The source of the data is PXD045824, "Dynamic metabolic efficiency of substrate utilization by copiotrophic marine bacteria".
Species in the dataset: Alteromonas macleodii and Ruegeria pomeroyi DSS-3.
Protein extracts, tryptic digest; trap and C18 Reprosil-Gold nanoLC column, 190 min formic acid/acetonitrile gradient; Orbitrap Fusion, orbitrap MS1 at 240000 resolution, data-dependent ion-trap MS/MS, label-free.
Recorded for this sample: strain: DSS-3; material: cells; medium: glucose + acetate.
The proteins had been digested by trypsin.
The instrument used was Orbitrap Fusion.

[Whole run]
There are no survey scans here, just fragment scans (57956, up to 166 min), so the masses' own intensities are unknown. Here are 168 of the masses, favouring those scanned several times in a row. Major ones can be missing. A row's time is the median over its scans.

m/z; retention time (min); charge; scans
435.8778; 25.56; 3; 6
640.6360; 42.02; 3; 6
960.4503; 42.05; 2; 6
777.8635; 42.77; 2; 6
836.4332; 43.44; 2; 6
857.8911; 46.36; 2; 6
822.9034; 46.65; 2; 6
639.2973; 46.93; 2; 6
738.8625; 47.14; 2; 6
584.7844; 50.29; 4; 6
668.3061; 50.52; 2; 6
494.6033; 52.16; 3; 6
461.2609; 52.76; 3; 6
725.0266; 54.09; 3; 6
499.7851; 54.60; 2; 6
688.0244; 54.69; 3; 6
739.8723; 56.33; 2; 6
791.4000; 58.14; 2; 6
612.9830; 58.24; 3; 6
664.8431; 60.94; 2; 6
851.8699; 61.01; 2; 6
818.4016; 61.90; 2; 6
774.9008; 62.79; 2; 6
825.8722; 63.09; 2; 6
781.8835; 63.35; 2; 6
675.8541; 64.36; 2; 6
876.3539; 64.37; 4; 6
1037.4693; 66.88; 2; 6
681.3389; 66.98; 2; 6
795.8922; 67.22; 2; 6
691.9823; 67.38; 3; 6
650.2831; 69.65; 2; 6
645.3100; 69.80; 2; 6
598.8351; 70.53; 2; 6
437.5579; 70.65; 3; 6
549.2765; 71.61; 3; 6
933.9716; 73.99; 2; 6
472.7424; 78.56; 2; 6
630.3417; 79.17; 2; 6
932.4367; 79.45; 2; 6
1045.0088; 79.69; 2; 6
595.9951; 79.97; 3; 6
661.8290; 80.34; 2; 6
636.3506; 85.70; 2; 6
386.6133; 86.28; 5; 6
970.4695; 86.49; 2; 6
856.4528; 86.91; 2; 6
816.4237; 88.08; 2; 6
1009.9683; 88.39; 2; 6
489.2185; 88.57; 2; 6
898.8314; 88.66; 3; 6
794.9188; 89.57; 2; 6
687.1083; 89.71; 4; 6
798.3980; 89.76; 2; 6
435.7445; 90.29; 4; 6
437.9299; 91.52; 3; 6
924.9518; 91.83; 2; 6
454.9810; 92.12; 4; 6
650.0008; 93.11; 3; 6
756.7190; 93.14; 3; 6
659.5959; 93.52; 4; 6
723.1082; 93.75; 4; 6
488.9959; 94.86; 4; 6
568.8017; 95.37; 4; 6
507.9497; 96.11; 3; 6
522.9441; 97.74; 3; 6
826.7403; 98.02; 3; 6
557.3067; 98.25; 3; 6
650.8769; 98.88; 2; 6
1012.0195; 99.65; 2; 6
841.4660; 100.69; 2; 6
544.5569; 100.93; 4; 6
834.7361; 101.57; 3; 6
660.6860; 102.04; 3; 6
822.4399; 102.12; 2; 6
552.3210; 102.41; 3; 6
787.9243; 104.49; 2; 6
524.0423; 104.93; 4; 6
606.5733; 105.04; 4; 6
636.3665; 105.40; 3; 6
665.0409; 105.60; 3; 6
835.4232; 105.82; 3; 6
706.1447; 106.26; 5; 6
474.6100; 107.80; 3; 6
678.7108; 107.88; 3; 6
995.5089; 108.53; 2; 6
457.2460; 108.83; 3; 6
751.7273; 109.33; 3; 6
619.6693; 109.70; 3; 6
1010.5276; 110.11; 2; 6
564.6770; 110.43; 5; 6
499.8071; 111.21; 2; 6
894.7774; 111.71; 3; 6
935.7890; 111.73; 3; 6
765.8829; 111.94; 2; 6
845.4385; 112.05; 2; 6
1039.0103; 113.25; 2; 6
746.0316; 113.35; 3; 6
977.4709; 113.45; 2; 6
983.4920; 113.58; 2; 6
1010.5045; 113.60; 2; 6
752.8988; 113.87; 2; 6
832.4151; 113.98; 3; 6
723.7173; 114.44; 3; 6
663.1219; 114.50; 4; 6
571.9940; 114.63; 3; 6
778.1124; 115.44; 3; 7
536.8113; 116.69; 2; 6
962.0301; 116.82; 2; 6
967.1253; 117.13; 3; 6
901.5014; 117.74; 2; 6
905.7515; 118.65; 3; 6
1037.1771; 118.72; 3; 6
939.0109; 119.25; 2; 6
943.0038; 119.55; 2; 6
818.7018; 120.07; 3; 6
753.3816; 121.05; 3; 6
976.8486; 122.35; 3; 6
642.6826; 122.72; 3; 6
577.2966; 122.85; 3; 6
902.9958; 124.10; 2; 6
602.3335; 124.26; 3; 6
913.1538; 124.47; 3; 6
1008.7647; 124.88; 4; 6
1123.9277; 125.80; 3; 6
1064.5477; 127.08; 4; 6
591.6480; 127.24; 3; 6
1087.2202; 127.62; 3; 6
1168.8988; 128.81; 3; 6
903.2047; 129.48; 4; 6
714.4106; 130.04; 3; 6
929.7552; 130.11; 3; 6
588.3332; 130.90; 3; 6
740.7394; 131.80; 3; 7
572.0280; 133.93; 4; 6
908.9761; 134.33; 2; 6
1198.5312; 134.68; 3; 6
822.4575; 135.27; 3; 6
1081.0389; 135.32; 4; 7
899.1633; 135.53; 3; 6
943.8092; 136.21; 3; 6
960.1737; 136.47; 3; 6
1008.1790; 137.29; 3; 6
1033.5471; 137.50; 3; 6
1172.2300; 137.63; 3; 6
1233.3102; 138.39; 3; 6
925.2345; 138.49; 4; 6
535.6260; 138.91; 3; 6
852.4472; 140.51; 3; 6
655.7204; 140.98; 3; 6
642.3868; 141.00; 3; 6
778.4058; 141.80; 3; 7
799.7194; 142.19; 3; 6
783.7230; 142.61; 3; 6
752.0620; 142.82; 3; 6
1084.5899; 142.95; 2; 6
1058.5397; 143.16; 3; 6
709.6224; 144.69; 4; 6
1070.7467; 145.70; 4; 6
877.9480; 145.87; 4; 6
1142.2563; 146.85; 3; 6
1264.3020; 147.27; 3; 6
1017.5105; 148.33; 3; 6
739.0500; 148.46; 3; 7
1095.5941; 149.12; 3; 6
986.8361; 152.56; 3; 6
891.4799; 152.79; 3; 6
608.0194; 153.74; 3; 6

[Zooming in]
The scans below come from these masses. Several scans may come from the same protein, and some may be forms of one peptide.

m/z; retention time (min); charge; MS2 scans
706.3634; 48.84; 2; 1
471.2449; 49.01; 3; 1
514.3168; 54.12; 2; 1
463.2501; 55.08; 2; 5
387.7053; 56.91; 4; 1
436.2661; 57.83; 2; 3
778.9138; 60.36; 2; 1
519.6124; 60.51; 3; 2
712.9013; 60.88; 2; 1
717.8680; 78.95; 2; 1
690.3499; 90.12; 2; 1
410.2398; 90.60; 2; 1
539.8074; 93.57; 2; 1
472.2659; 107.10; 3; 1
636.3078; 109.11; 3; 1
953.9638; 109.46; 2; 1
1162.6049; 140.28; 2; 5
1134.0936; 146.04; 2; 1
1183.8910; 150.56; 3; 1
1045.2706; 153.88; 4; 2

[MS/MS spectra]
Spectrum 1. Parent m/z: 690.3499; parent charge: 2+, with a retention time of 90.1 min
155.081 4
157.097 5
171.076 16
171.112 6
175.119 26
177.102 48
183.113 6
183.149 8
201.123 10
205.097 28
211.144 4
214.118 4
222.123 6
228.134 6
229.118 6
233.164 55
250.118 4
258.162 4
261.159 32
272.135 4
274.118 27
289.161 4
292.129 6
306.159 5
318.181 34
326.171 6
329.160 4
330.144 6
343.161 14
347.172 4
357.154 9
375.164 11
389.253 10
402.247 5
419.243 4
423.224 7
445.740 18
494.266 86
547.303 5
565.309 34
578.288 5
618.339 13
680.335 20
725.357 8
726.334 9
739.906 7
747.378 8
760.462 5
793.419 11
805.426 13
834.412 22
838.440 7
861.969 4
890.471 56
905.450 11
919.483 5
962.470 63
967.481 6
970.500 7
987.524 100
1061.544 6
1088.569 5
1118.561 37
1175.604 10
Fragment assignments: 175.119 y1, 177.102 a2, 183.149 int(PI-CO), 201.123 int(ID-CO), 205.097 b2, 211.144 int(PI), 228.134 int(IN), 229.118 int(ID), 272.135 y2-NH3, 274.118 b3-H2O, 289.161 y2, 292.129 b3, 326.171 int(PID), 375.164 b4-H2O, 402.247 y3, 423.224 int(PPID), 445.740 y7++, 494.266 y8++, 565.309 y4, 680.335 y5, 793.419 y6, 890.471 y7, 970.500 y8-NH3, 987.524 y8, 1088.569 y9, 1175.604 y10
Sequences that fit: {"GFSTPPIDYINR": "99%"}
Likely interfering peptide: FLGVGASEAQIMR [z=2] - 261.159 b2, 306.159 y2, 318.181 b3, 419.243 y3, 547.303 y4, 618.339 y5, 747.378 y6, 834.412 y7, 905.450 y8, 962.470 y9, 1061.544 y10, 1118.561 y11

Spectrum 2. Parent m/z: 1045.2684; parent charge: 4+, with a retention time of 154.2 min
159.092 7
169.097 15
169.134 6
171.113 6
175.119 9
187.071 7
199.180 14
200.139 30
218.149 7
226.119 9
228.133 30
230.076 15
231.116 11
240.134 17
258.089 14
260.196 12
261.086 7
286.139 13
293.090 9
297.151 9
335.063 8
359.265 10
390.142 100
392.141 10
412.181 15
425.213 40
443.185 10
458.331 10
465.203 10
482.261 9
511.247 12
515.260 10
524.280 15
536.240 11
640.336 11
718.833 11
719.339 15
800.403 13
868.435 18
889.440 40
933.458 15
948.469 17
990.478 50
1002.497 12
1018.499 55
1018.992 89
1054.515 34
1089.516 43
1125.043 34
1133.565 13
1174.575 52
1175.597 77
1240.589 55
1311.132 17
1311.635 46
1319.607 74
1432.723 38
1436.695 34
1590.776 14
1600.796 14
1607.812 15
Fragment assignments: -
Sequences that fit: none found

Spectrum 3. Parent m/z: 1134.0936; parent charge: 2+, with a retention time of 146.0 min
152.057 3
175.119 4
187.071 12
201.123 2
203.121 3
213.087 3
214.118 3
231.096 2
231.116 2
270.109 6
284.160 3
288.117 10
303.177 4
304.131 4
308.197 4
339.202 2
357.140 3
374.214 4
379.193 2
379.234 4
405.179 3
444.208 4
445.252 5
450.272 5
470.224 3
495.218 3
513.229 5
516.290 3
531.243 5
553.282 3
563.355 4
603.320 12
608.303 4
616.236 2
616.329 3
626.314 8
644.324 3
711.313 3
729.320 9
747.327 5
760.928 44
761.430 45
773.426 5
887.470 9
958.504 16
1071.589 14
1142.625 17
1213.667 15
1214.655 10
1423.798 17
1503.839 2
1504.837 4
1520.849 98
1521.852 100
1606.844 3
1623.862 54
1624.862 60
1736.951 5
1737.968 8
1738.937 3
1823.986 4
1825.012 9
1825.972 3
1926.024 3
Fragment assignments: 175.119 y1, 187.071 int(GE), 201.123 int(SI), 213.087 int(ET-H2O), 214.118 b3, 231.096 int(ET), 270.109 int(GET-H2O), 288.117 int(GET), 303.177 y3, 304.131 int(SIC), 308.197 int(PPL), 374.214 y4, 379.234 int(PPLA), 405.179 int(TSIC), 444.208 b5, 445.252 y5, 450.272 int(PPLAA), 513.229 b6-H2O, 516.290 y6, 531.243 b6, 563.355 int(PPLAAI), 603.320 y7, 616.329 a7, 626.314 b7-H2O, 644.324 b7, 729.320 b8-H2O, 747.327 b8, 760.928 y17++, 761.430 y17++ M+1, 773.426 y9, 887.470 y10, 958.504 y11, 1071.589 y12, 1142.625 y13, 1213.667 y14, 1423.798 y16, 1503.839 y17-NH3, 1520.849 y17, 1521.852 y17 M+1, 1606.844 y18-NH3, 1623.862 y18, 1624.862 y18 M+1, 1736.951 y19, 1737.968 y19 M+1, 1823.986 y20
Sequences that fit: {"GVGETSICPPLAAIANAVSAAAGAR": "99%"}

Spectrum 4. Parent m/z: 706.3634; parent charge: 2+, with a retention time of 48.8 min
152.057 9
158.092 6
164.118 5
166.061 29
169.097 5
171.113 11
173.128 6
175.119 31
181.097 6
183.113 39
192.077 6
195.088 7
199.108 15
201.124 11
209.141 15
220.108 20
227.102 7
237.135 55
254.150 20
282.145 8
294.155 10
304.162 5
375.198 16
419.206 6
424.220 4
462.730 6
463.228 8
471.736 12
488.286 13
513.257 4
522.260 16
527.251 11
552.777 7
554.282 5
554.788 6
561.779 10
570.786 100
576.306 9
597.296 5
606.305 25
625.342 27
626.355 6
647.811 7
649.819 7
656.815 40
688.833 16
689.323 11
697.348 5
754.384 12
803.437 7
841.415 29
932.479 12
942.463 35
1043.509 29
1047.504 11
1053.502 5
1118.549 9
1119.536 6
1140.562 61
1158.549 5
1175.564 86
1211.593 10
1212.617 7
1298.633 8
Fragment assignments: 158.092 y1-NH3, 169.097 int(AP), 171.113 int(PT-CO), 173.128 a2, 175.119 y1, 181.097 int(PT-H2O), 183.113 b2-H2O, 199.108 int(PT), 201.124 b2, 254.150 b3-H2O, 304.162 y2, 375.198 y3, 462.730 b9++, 463.228 y8-NH3++, 471.736 y8++, 488.286 y4, 513.257 y9-H2O++, 522.260 y9++, 554.788 b11++, 561.779 y10-H2O++, 570.786 y10++, 597.296 y11-H2O++, 606.305 y11++, 625.342 y5, 649.819 y12++, 754.384 y6, 841.415 y7, 942.463 y8, 1043.509 y9, 1140.562 y10, 1211.593 y11, 1298.633 y12
Sequences that fit: {"ISAPTTSEHLAER": "99%"}
Likely interfering peptide: VHGADENILNSSR [z=2] - 237.135 b2, 294.155 b3, 576.306 y5, 803.437 y7, 932.479 y8, 1047.504 y9, 1118.549 y10, 1175.564 y11

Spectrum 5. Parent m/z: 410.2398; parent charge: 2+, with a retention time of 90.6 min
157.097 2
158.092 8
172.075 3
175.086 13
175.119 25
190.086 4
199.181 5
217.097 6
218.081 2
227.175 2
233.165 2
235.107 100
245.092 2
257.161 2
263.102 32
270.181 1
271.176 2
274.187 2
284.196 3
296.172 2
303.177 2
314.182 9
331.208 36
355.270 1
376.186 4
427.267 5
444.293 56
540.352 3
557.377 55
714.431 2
Fragment assignments: 157.097 int(GV), 158.092 y1-NH3, 175.119 y1, 199.181 int(LL-CO), 227.175 int(LL), 235.107 a2, 245.092 b2-H2O, 257.161 y2-NH3, 263.102 b2, 270.181 int(LGV), 274.187 y2, 284.196 int(LLG), 314.182 y3-NH3, 331.208 y3, 376.186 b3, 427.267 y4-NH3, 444.293 y4, 540.352 y5-NH3, 557.377 y5
Sequences that fit: {"DFLLGVR": "99%"}

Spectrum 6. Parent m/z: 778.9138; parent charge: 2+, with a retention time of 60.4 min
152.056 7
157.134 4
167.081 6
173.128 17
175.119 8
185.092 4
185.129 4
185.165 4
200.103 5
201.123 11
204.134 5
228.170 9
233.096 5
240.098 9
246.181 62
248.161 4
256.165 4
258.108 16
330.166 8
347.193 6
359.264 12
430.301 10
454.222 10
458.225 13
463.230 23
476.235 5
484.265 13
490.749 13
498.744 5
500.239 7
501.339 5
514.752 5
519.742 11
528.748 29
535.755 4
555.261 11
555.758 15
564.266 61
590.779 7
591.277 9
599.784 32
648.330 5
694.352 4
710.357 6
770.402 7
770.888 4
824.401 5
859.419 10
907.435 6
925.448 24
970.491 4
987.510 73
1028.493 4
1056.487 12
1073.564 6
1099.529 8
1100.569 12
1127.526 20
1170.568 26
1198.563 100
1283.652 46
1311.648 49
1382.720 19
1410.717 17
Fragment assignments: 157.134 int(AI-CO), 185.129 int(AI), 200.103 b3, 228.170 y2-H2O, 233.096 int(TM), 246.181 y2, 256.165 int(AAI), 359.264 y3, 430.301 y4, 454.222 b10-H2O++, 463.230 b10++, 484.265 b6, 501.339 y5, 519.742 b11-H2O++, 528.748 b11++, 555.261 b12-H2O++, 555.758 b12-NH3++, 564.266 b12++, 590.779 b13-H2O++, 591.277 b13-NH3++, 599.784 b13++, 710.357 b8, 770.402 prec-NH3++, 824.401 b9, 907.435 b10-H2O, 925.448 b10, 1028.493 a11, 1056.487 b11, 1073.564 y10, 1099.529 a12, 1127.526 b12, 1170.568 a13, 1198.563 b13, 1283.652 a14, 1311.648 b14, 1382.720 a15, 1410.717 b15
Sequences that fit: {"GAAGARPENTMAAIVK": "99%"}
Likely interfering peptide: SIEQIPIEERDTK [z=2] - 201.123 b2, 248.161 y2, 330.166 b3, 458.225 b4, 648.330 y5, 987.510 y8

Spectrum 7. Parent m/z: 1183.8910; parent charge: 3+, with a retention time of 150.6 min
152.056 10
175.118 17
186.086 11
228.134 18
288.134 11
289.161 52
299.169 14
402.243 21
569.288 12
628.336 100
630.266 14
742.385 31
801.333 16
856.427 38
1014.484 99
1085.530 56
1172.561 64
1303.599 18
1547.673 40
Fragment assignments: -
Sequences that fit: unknown
Seems to contain ions of: WTLNALVSAEEMGITSANIDEMSAGTNNPEINR [z=3] - 175.118 y1, 288.134 b2, 289.161 y2, 402.243 y3, 742.385 y6, 856.427 y7, 1085.530 y10, 1172.561 y11, 1303.599 y12, 1547.673 y14

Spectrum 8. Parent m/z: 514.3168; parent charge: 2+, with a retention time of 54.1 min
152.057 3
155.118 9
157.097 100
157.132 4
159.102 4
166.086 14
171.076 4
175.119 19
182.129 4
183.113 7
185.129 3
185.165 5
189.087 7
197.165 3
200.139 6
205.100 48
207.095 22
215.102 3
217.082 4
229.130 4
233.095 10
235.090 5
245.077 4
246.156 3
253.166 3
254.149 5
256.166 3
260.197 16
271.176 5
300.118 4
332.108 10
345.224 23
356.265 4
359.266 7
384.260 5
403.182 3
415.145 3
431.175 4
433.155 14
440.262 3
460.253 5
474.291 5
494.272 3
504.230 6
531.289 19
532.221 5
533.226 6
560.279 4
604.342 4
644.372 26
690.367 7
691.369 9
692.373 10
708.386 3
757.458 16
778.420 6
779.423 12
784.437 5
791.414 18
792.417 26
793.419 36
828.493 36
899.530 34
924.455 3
Fragment assignments: 175.119 y1, 182.129 b2-H2O, 183.113 b2-NH3, 200.139 b2, 229.130 y2-NH3, 246.156 y2, 253.166 b3-H2O, 254.149 b3-NH3, 256.166 int(AAL), 271.176 b3, 345.224 y3, 356.265 a4, 384.260 b4, 460.253 y4, 531.289 y5, 644.372 y6, 757.458 y7, 828.493 y8, 899.530 y9
Sequences that fit: {"KAALLADVAR": "99%"}

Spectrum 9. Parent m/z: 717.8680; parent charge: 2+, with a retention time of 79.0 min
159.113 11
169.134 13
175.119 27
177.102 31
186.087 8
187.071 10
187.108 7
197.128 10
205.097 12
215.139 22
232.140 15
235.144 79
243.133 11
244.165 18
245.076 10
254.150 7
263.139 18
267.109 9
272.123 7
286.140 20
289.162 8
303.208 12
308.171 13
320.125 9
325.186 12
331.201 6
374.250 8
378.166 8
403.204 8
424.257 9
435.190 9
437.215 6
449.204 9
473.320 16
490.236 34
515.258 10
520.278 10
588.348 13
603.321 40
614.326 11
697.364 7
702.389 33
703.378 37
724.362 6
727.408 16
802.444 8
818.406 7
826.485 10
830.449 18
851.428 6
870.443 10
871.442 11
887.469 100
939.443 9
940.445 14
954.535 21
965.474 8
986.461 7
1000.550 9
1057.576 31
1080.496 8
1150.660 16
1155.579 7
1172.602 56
Fragment assignments: 175.119 y1, 186.087 int(GQ), 232.140 y2, 235.144 a2, 263.139 b2, 272.123 int(VDG), 289.162 y3, 378.166 b3, 403.204 y4, 435.190 b4, 490.236 y5, 603.321 y6, 702.389 y7, 830.449 y8, 870.443 y9-NH3, 887.469 y9, 1000.550 y10, 1057.576 y11, 1155.579 y12-NH3, 1172.602 y12
Sequences that fit: {"YVDGLGQVISNGGR": "99%"}
Likely interfering peptide: GEVPVGAVIVAPDGR [z=2] - 187.071 b2, 286.140 b3, 515.258 y5, 614.326 y6, 727.408 y7, 954.535 y10, 1150.660 y12

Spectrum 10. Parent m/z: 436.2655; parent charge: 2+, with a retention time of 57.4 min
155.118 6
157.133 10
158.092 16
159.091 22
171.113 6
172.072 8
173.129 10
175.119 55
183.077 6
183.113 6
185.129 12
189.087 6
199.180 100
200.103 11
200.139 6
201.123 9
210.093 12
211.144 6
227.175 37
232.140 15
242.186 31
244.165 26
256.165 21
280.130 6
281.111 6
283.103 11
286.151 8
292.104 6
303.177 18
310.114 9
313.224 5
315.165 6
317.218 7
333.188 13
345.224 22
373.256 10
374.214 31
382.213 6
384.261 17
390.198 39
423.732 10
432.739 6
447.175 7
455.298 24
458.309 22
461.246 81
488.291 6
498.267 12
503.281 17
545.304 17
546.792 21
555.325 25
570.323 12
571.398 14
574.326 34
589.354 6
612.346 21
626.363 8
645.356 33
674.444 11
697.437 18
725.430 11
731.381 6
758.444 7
Fragment assignments: 199.180 a2, 227.175 b2, 256.165 int(LAA), 313.224 int(ALK), 315.165 int(KAD), 384.261 int(AALK), 390.198 y4, 503.281 y5, 645.356 y7, 758.444 y8
Sequences that fit: {"ILAALKADG": "99%"}

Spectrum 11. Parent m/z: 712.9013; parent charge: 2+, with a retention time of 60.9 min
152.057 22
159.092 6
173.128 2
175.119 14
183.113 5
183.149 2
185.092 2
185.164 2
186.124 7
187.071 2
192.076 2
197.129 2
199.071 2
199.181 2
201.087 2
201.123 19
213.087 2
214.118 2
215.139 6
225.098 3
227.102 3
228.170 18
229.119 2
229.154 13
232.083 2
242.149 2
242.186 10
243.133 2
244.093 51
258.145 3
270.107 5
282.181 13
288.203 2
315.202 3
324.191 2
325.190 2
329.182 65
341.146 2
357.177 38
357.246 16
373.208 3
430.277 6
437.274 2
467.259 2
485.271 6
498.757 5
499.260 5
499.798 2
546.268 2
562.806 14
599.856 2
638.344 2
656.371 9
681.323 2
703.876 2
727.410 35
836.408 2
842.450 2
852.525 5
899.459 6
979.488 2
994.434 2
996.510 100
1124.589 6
Fragment assignments: 173.128 a2, 175.119 y1, 183.113 b2-H2O, 187.071 int(DA), 201.123 b2, 215.139 int(EL-CO), 227.102 int(PE), 228.170 int(VK), 243.133 int(EL), 244.093 int(GDA), 270.107 int(PGD), 282.181 b3-H2O, 315.202 int(SVK), 341.146 int(PGDA), 430.277 y4, 498.757 y10++, 499.260 y10++ M+1, 562.806 y11++, 656.371 y6, 727.410 y7, 899.459 y9, 979.488 y10-NH3, 996.510 y10
Sequences that fit: {"ISVKPGDAPELAAR as its M+1 isotope": "99%"}

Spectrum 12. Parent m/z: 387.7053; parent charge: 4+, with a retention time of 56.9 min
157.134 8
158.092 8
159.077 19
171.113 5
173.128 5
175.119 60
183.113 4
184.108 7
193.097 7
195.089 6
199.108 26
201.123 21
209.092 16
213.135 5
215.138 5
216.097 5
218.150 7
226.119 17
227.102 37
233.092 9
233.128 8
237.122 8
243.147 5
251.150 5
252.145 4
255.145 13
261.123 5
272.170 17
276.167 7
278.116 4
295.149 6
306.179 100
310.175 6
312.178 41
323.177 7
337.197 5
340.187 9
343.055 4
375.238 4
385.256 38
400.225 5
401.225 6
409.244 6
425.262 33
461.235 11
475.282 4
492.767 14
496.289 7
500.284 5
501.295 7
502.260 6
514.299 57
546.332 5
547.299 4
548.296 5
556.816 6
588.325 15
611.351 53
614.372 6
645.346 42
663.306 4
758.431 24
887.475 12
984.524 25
Fragment assignments: 158.092 y1-NH3, 159.077 b2, 175.119 y1, 213.135 y3++, 295.149 y2-NH3, 312.178 y2, 323.177 y5++, 340.187 int(PEL), 425.262 y3, 492.767 y8++, 548.296 y9-NH3++, 556.816 y9++, 588.325 y4, 645.346 y5, 758.431 y6, 887.475 y7, 984.524 y8
Sequences that fit: {"GTYNKPELGYLHR": "99%"}

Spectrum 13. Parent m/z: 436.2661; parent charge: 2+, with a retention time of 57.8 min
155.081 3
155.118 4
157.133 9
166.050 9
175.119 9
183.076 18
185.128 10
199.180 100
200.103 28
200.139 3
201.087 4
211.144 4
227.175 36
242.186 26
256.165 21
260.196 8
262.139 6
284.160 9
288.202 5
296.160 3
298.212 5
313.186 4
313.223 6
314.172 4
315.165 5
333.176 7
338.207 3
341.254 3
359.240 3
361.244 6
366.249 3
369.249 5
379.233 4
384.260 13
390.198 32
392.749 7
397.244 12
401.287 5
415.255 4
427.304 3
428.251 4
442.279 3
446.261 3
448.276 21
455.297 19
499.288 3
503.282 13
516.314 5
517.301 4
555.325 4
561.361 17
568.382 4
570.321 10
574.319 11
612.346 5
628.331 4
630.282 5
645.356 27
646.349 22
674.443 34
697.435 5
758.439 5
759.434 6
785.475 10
Same precursor as scan 10 and at about the same time. The peaks in common include that scan's b2, y4, y5, y7 and y8.
Fragment assignments: 199.180 a2, 227.175 b2, 256.165 int(LAA), 298.212 b3, 313.223 int(ALK), 315.165 int(KAD), 341.254 a4, 369.249 b4, 384.260 int(AALK), 390.198 y4, 428.251 int(LKAD), 503.282 y5, 574.319 y6, 628.331 y7-NH3, 645.356 y7, 758.439 y8
Sequences that fit: {"ILAALKADG": "99%"}

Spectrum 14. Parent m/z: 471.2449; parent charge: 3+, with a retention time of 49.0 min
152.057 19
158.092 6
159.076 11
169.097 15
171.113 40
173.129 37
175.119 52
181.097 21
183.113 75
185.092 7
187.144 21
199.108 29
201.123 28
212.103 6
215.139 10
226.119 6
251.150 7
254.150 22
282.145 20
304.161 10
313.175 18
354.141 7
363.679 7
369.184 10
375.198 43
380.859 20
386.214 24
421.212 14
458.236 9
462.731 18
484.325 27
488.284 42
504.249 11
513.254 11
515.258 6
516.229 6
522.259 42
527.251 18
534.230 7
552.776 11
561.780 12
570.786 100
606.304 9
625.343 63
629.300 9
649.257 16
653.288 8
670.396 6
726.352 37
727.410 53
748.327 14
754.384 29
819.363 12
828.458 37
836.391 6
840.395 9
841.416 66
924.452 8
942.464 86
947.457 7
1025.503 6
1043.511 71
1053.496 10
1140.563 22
Same neutral mass as scan 4, at another charge and at about the same time. Shared peaks include that scan's y6, y7, y8, y9, y9++, y10, y10++ and y11++.
Fragment assignments: 158.092 y1-NH3, 159.076 int(SA), 169.097 int(AP), 171.113 int(PT-CO), 173.129 a2, 175.119 y1, 181.097 int(PT-H2O), 183.113 b2-H2O, 199.108 int(PT), 201.123 b2, 251.150 int(HL), 254.150 b3-H2O, 304.161 y2, 313.175 y5++, 354.141 int(SEH), 369.184 y6-NH3++, 375.198 y3, 380.859 y10+++, 421.212 y7++, 488.284 y4, 513.254 y9-H2O++, 516.229 int(PTTSE), 522.259 y9++, 561.780 y10-H2O++, 570.786 y10++, 606.304 y11++, 625.343 y5, 653.288 int(PTTSEH), 754.384 y6, 841.416 y7, 942.464 y8, 1025.503 y9-H2O, 1043.511 y9, 1140.563 y10
Sequences that fit: {"ISAPTTSEHLAER": "99%"}
Likely interfering peptide: VDDRFDVAKNPNEPNR [z=4] - 386.214 y3, 515.258 y4, 629.300 y5, 726.352 y6, 748.327 b6, 840.395 y7

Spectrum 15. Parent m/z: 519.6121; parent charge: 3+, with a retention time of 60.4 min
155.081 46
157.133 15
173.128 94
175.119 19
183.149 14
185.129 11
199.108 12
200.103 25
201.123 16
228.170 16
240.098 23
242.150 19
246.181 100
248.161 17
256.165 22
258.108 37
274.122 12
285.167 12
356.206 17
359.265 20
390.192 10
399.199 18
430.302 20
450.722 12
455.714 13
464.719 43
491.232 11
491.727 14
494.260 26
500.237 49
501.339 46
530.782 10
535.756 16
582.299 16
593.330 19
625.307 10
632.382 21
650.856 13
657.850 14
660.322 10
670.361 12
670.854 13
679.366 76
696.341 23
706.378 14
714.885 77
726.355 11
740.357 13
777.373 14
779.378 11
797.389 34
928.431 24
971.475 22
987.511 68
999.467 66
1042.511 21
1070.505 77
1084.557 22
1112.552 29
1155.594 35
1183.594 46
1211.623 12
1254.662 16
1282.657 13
The same neutral mass as scan 6, at another charge and at about the same time. Shared peaks include scan 6's b3, y2, y3, y4 and y5.
Fragment assignments: 200.103 b3, 228.170 y2-H2O, 246.181 y2, 256.165 int(AAI), 274.122 int(MAA), 285.167 int(GAR), 356.206 int(AGAR), 359.265 y3, 430.302 y4, 501.339 y5, 632.382 y6, 650.856 y12++, 670.361 y13-H2O++, 670.854 y13-NH3++, 679.366 y13++, 706.378 y14-NH3++, 714.885 y14++
Sequences that fit: {"GAAGARPENTMAAIVK": "99%"}

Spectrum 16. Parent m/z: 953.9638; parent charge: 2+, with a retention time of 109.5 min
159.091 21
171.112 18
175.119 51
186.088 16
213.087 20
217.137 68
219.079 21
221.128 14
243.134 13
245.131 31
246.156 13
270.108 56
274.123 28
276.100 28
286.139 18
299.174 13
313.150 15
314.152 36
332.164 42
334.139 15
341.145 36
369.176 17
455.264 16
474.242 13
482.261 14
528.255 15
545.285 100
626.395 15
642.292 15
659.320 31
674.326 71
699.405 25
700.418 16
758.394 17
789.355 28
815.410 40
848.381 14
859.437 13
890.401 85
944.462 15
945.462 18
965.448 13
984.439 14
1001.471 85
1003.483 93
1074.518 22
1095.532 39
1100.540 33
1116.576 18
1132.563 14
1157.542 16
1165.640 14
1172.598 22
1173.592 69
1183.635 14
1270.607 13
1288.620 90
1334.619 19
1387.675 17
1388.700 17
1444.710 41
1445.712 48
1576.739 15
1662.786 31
Fragment assignments: 171.112 int(GL), 175.119 y1, 217.137 a2, 219.079 int(SM), 245.131 b2, 246.156 y2, 274.123 int(AMA), 276.100 int(SMG), 286.139 int(DGL), 314.152 b3-H2O, 332.164 b3, 528.255 y5-NH3, 545.285 y5, 674.326 y6, 789.355 y7, 890.401 y8, 1003.483 y9, 1100.540 b11-H2O, 1116.576 y10, 1173.592 y11, 1270.607 y12-H2O, 1288.620 y12, 1387.675 y13, 1444.710 y14, 1445.712 y14 M+1, 1662.786 y16
Sequences that fit: {"MISMGVDGLITDEPAMAR": "90%"}
Likely interfering peptide: LVGLETVDGSVLPDGAYAVGEGVNANGQR [z=3] - 474.242 y4, 659.320 y6, 758.394 y7, 815.410 y8, 1001.471 y10

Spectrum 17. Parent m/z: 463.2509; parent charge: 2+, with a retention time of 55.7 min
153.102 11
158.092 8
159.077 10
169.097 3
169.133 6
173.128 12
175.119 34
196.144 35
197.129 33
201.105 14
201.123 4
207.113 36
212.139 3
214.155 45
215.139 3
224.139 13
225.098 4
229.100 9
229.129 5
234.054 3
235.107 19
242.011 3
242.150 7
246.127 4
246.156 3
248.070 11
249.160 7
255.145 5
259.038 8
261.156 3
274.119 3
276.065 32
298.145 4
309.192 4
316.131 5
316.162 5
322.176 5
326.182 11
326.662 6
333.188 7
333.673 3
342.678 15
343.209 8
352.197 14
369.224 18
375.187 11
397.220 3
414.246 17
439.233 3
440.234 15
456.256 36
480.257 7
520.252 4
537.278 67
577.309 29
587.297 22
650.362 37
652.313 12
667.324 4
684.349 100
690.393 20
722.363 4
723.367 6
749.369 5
Fragment assignments: 158.092 y1-NH3, 175.119 y1, 214.155 a2, 224.139 b2-H2O, 242.150 b2, 255.145 y2-NH3, 316.131 int(PMS), 322.176 b3-NH3, 333.673 y6-H2O++, 342.678 y6++, 352.197 y3-NH3, 369.224 y3, 439.233 y4-NH3, 456.256 y4, 587.297 y5, 667.324 y6-NH3, 684.349 y6
Sequences that fit: {"QLPMSPPR": "99%"}
Likely interfering peptide: DC(+57.02)IGFSAR [z=2] - 246.156 y2, 276.065 b2, 333.188 y3, 480.257 y4, 537.278 y5, 650.362 y6

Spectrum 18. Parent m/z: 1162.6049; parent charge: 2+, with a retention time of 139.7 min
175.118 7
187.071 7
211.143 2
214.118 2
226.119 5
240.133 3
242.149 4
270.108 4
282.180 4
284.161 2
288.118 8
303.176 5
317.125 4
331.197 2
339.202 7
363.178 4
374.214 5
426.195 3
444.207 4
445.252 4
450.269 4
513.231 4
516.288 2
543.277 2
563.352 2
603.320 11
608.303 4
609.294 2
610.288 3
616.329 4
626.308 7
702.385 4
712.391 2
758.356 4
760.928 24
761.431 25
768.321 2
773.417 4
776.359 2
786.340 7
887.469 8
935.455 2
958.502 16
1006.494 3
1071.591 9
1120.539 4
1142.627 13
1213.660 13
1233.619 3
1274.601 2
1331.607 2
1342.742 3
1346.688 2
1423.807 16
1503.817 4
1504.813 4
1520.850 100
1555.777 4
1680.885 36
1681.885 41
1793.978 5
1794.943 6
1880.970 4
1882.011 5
Compared with scan 3, this peptide measures about 57.02 Da heavier. Recurring here: scan 3's y10, y11, y12, y13, y14, y16, y17 and y17++. Moved by the same mass: scan 3's y18 to 1680.885, y19 to 1793.978, y20 to 1880.970.
Fragment assignments: 175.118 y1, 187.071 int(GE), 211.143 int(PL), 214.118 b3, 270.108 int(GET-H2O), 282.180 int(PLA), 288.118 int(GET), 303.176 y3, 374.214 y4, 426.195 b5-H2O, 444.207 b5, 445.252 y5, 450.269 int(PPLAA), 513.231 b6-H2O, 516.288 y6, 563.352 int(PPLAAI), 603.320 y7, 626.308 b7-H2O, 702.385 y8, 760.928 y17++, 761.431 y17++ M+1, 773.417 y9, 786.340 b8-H2O, 887.469 y10, 958.502 y11, 1071.591 y12, 1142.627 y13, 1213.660 y14, 1423.807 y16, 1503.817 y17-NH3, 1504.813 y17-NH3 M+1, 1520.850 y17, 1680.885 y18, 1681.885 y18 M+1, 1793.978 y19, 1880.970 y20
Sequences that fit: {"GVGETSIC(+57.02)PPLAAIANAVSAAAGAR": "99%"}

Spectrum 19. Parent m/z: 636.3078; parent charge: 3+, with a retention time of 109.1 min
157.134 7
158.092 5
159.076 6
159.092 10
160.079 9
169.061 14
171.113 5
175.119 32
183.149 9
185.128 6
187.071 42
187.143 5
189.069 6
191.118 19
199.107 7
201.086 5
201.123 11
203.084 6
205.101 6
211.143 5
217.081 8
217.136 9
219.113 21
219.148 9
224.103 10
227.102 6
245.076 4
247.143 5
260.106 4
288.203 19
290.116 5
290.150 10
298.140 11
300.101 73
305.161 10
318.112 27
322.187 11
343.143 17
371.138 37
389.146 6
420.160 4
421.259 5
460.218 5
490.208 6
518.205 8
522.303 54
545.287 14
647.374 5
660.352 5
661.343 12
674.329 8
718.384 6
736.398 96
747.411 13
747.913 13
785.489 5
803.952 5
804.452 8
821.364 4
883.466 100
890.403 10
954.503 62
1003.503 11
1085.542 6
The same neutral mass as scan 16, in a different charge state and at about the same time. Recurring here: scan 16's y1, y5, y6 and y8.
Fragment assignments: 158.092 y1-NH3, 175.119 y1, 217.136 a2, 545.287 y5, 674.329 y6, 890.403 y8
Sequences that fit: {"MISMGVDGLITDEPAMAR": "90%"}
Likely interfering peptide: EGMAFVDTVFR [z=2] - 187.071 b2, 318.112 b3, 322.187 y2, 389.146 b4, 421.259 y3, 522.303 y4, 736.398 y6, 883.466 y7, 954.503 y8, 1085.542 y9

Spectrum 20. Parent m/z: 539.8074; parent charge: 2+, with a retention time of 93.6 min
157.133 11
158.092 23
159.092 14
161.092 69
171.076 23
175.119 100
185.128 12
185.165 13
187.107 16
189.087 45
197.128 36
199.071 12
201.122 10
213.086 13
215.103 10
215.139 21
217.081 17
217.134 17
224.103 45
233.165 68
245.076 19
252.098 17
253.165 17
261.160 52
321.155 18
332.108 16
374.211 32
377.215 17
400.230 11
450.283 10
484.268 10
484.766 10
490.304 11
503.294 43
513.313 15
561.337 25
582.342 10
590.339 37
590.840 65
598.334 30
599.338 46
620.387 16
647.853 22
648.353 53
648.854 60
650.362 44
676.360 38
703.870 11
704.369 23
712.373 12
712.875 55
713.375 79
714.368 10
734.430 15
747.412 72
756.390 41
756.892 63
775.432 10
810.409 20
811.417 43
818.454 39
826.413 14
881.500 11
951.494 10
Fragment assignments: 158.092 y1-NH3, 175.119 y1, 233.165 a2, 261.160 b2, 374.211 y7++, 503.294 y5, 650.362 y6, 747.412 y7, 818.454 y8
Sequences that fit: {"LFAPFGTVAR": "99%"}

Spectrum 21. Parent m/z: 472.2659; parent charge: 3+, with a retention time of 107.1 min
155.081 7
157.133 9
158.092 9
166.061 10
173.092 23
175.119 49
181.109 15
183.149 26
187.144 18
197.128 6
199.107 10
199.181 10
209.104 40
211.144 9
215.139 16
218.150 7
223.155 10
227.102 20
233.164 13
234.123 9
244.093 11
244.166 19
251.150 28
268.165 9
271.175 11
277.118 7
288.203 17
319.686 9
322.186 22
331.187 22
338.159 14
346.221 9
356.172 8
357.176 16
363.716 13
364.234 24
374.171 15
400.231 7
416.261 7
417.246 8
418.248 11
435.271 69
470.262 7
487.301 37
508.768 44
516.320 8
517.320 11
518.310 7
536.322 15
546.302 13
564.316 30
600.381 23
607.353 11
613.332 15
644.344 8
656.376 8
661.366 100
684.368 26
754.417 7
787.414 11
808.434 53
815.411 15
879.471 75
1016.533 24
Fragment assignments: 155.081 b2-H2O, 158.092 y1-NH3, 173.092 b2, 175.119 y1, 181.109 int(HA-CO), 187.144 int(TL-CO), 197.128 int(TL-H2O), 199.107 int(PE-CO), 209.104 int(HA), 215.139 int(TL), 223.155 int(LH-CO), 227.102 int(PE), 251.150 int(LH), 268.165 b3-H2O, 271.175 y2-NH3, 277.118 int(EF), 288.203 y2, 322.186 int(LHA), 331.187 y5++, 356.172 int(HAF), 364.234 int(LLH), 374.171 int(FPE), 418.248 y3-NH3, 435.271 y3, 508.768 y8++, 518.310 b5-H2O, 536.322 b5, 546.302 y4-H2O, 564.316 y4, 607.353 b6, 644.344 y5-NH3, 661.366 y5, 754.417 b7, 808.434 y6, 879.471 y7, 1016.533 y8
Sequences that fit: {"ATLLHAFPEFIR": "99%"}

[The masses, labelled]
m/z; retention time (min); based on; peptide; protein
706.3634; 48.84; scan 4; ISAPTTSEHLAER; Uncharacterized protein (Q5LUK8)
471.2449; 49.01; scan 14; ISAPTTSEHLAER; Uncharacterized protein (Q5LUK8)
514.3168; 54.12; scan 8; KAALLADVAR; [acyl-carrier-protein] S-malonyltransferase (Q5LVV9)
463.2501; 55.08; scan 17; QLPMSPPR; Xanthine dehydrogenase family protein, large subunit (Q5LKG7)
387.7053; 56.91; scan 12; GTYNKPELGYLHR; [acyl-carrier-protein] S-malonyltransferase (Q5LVV9)
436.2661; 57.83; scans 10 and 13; ILAALKADG; Xanthine dehydrogenase family protein, large subunit (Q5LKG7)
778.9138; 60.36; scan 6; GAAGARPENTMAAIVK; Glycerophosphoryl diester phosphodiesterase family protein (Q5LX79)
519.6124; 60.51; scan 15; GAAGARPENTMAAIVK; Glycerophosphoryl diester phosphodiesterase family protein (Q5LX79)
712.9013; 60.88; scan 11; ISVKPGDAPELAAR as its M+1 isotope; glcE
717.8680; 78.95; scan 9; YVDGLGQVISNGGR; glcE
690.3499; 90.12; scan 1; GFSTPPIDYINR; Uncharacterized protein (Q5LUK8)
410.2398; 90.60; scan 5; DFLLGVR; glcE
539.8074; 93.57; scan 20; LFAPFGTVAR; glcE
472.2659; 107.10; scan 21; ATLLHAFPEFIR; Uncharacterized protein (Q5LUK8)
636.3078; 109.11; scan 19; MISMGVDGLITDEPAMAR; Glycerophosphoryl diester phosphodiesterase family protein (Q5LX79)
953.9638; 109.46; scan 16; MISMGVDGLITDEPAMAR; Glycerophosphoryl diester phosphodiesterase family protein (Q5LX79)
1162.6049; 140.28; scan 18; GVGETSIC(+57.02)PPLAAIANAVSAAAGAR; Xanthine dehydrogenase family protein, large subunit (Q5LKG7)
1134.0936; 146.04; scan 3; GVGETSICPPLAAIANAVSAAAGAR; Xanthine dehydrogenase family protein, large subunit (Q5LKG7)
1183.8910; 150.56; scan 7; unassigned; -
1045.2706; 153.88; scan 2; unassigned; -

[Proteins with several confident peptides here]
- Scans 1, 4, 14 and 21: 3 peptides of Uncharacterized protein (SPO1046, Q5LUK8). These scans cover residues 85-96, 163-175 and 180-191 of its 242 residues.
- Scans 3, 10, 13, 17 and 18: 3 peptides of Xanthine dehydrogenase family protein, large subunit (SPOA0414, Q5LKG7). These scans cover residues 710-734 and 737-753 of its 753 residues.
- Scans 5, 9, 11 and 20: 4 peptides of Glycolate oxidase, GlcE subunit (glcE, Q5LMT3). These scans cover residues 118-138, 236-245 and 270-283 of its 362 residues.
- Scans 6, 15, 16 and 19: 2 peptides of Glycerophosphoryl diester phosphodiesterase family protein (SPO0301, Q5LX79). These scans cover residues 357-372 and 560-577 of its 614 residues.
- Scans 8 and 12: 2 peptides of [acyl-carrier-protein] S-malonyltransferase (SPO0586, Q5LVV9). These scans cover residues 13-25 and 151-160 of its 345 residues.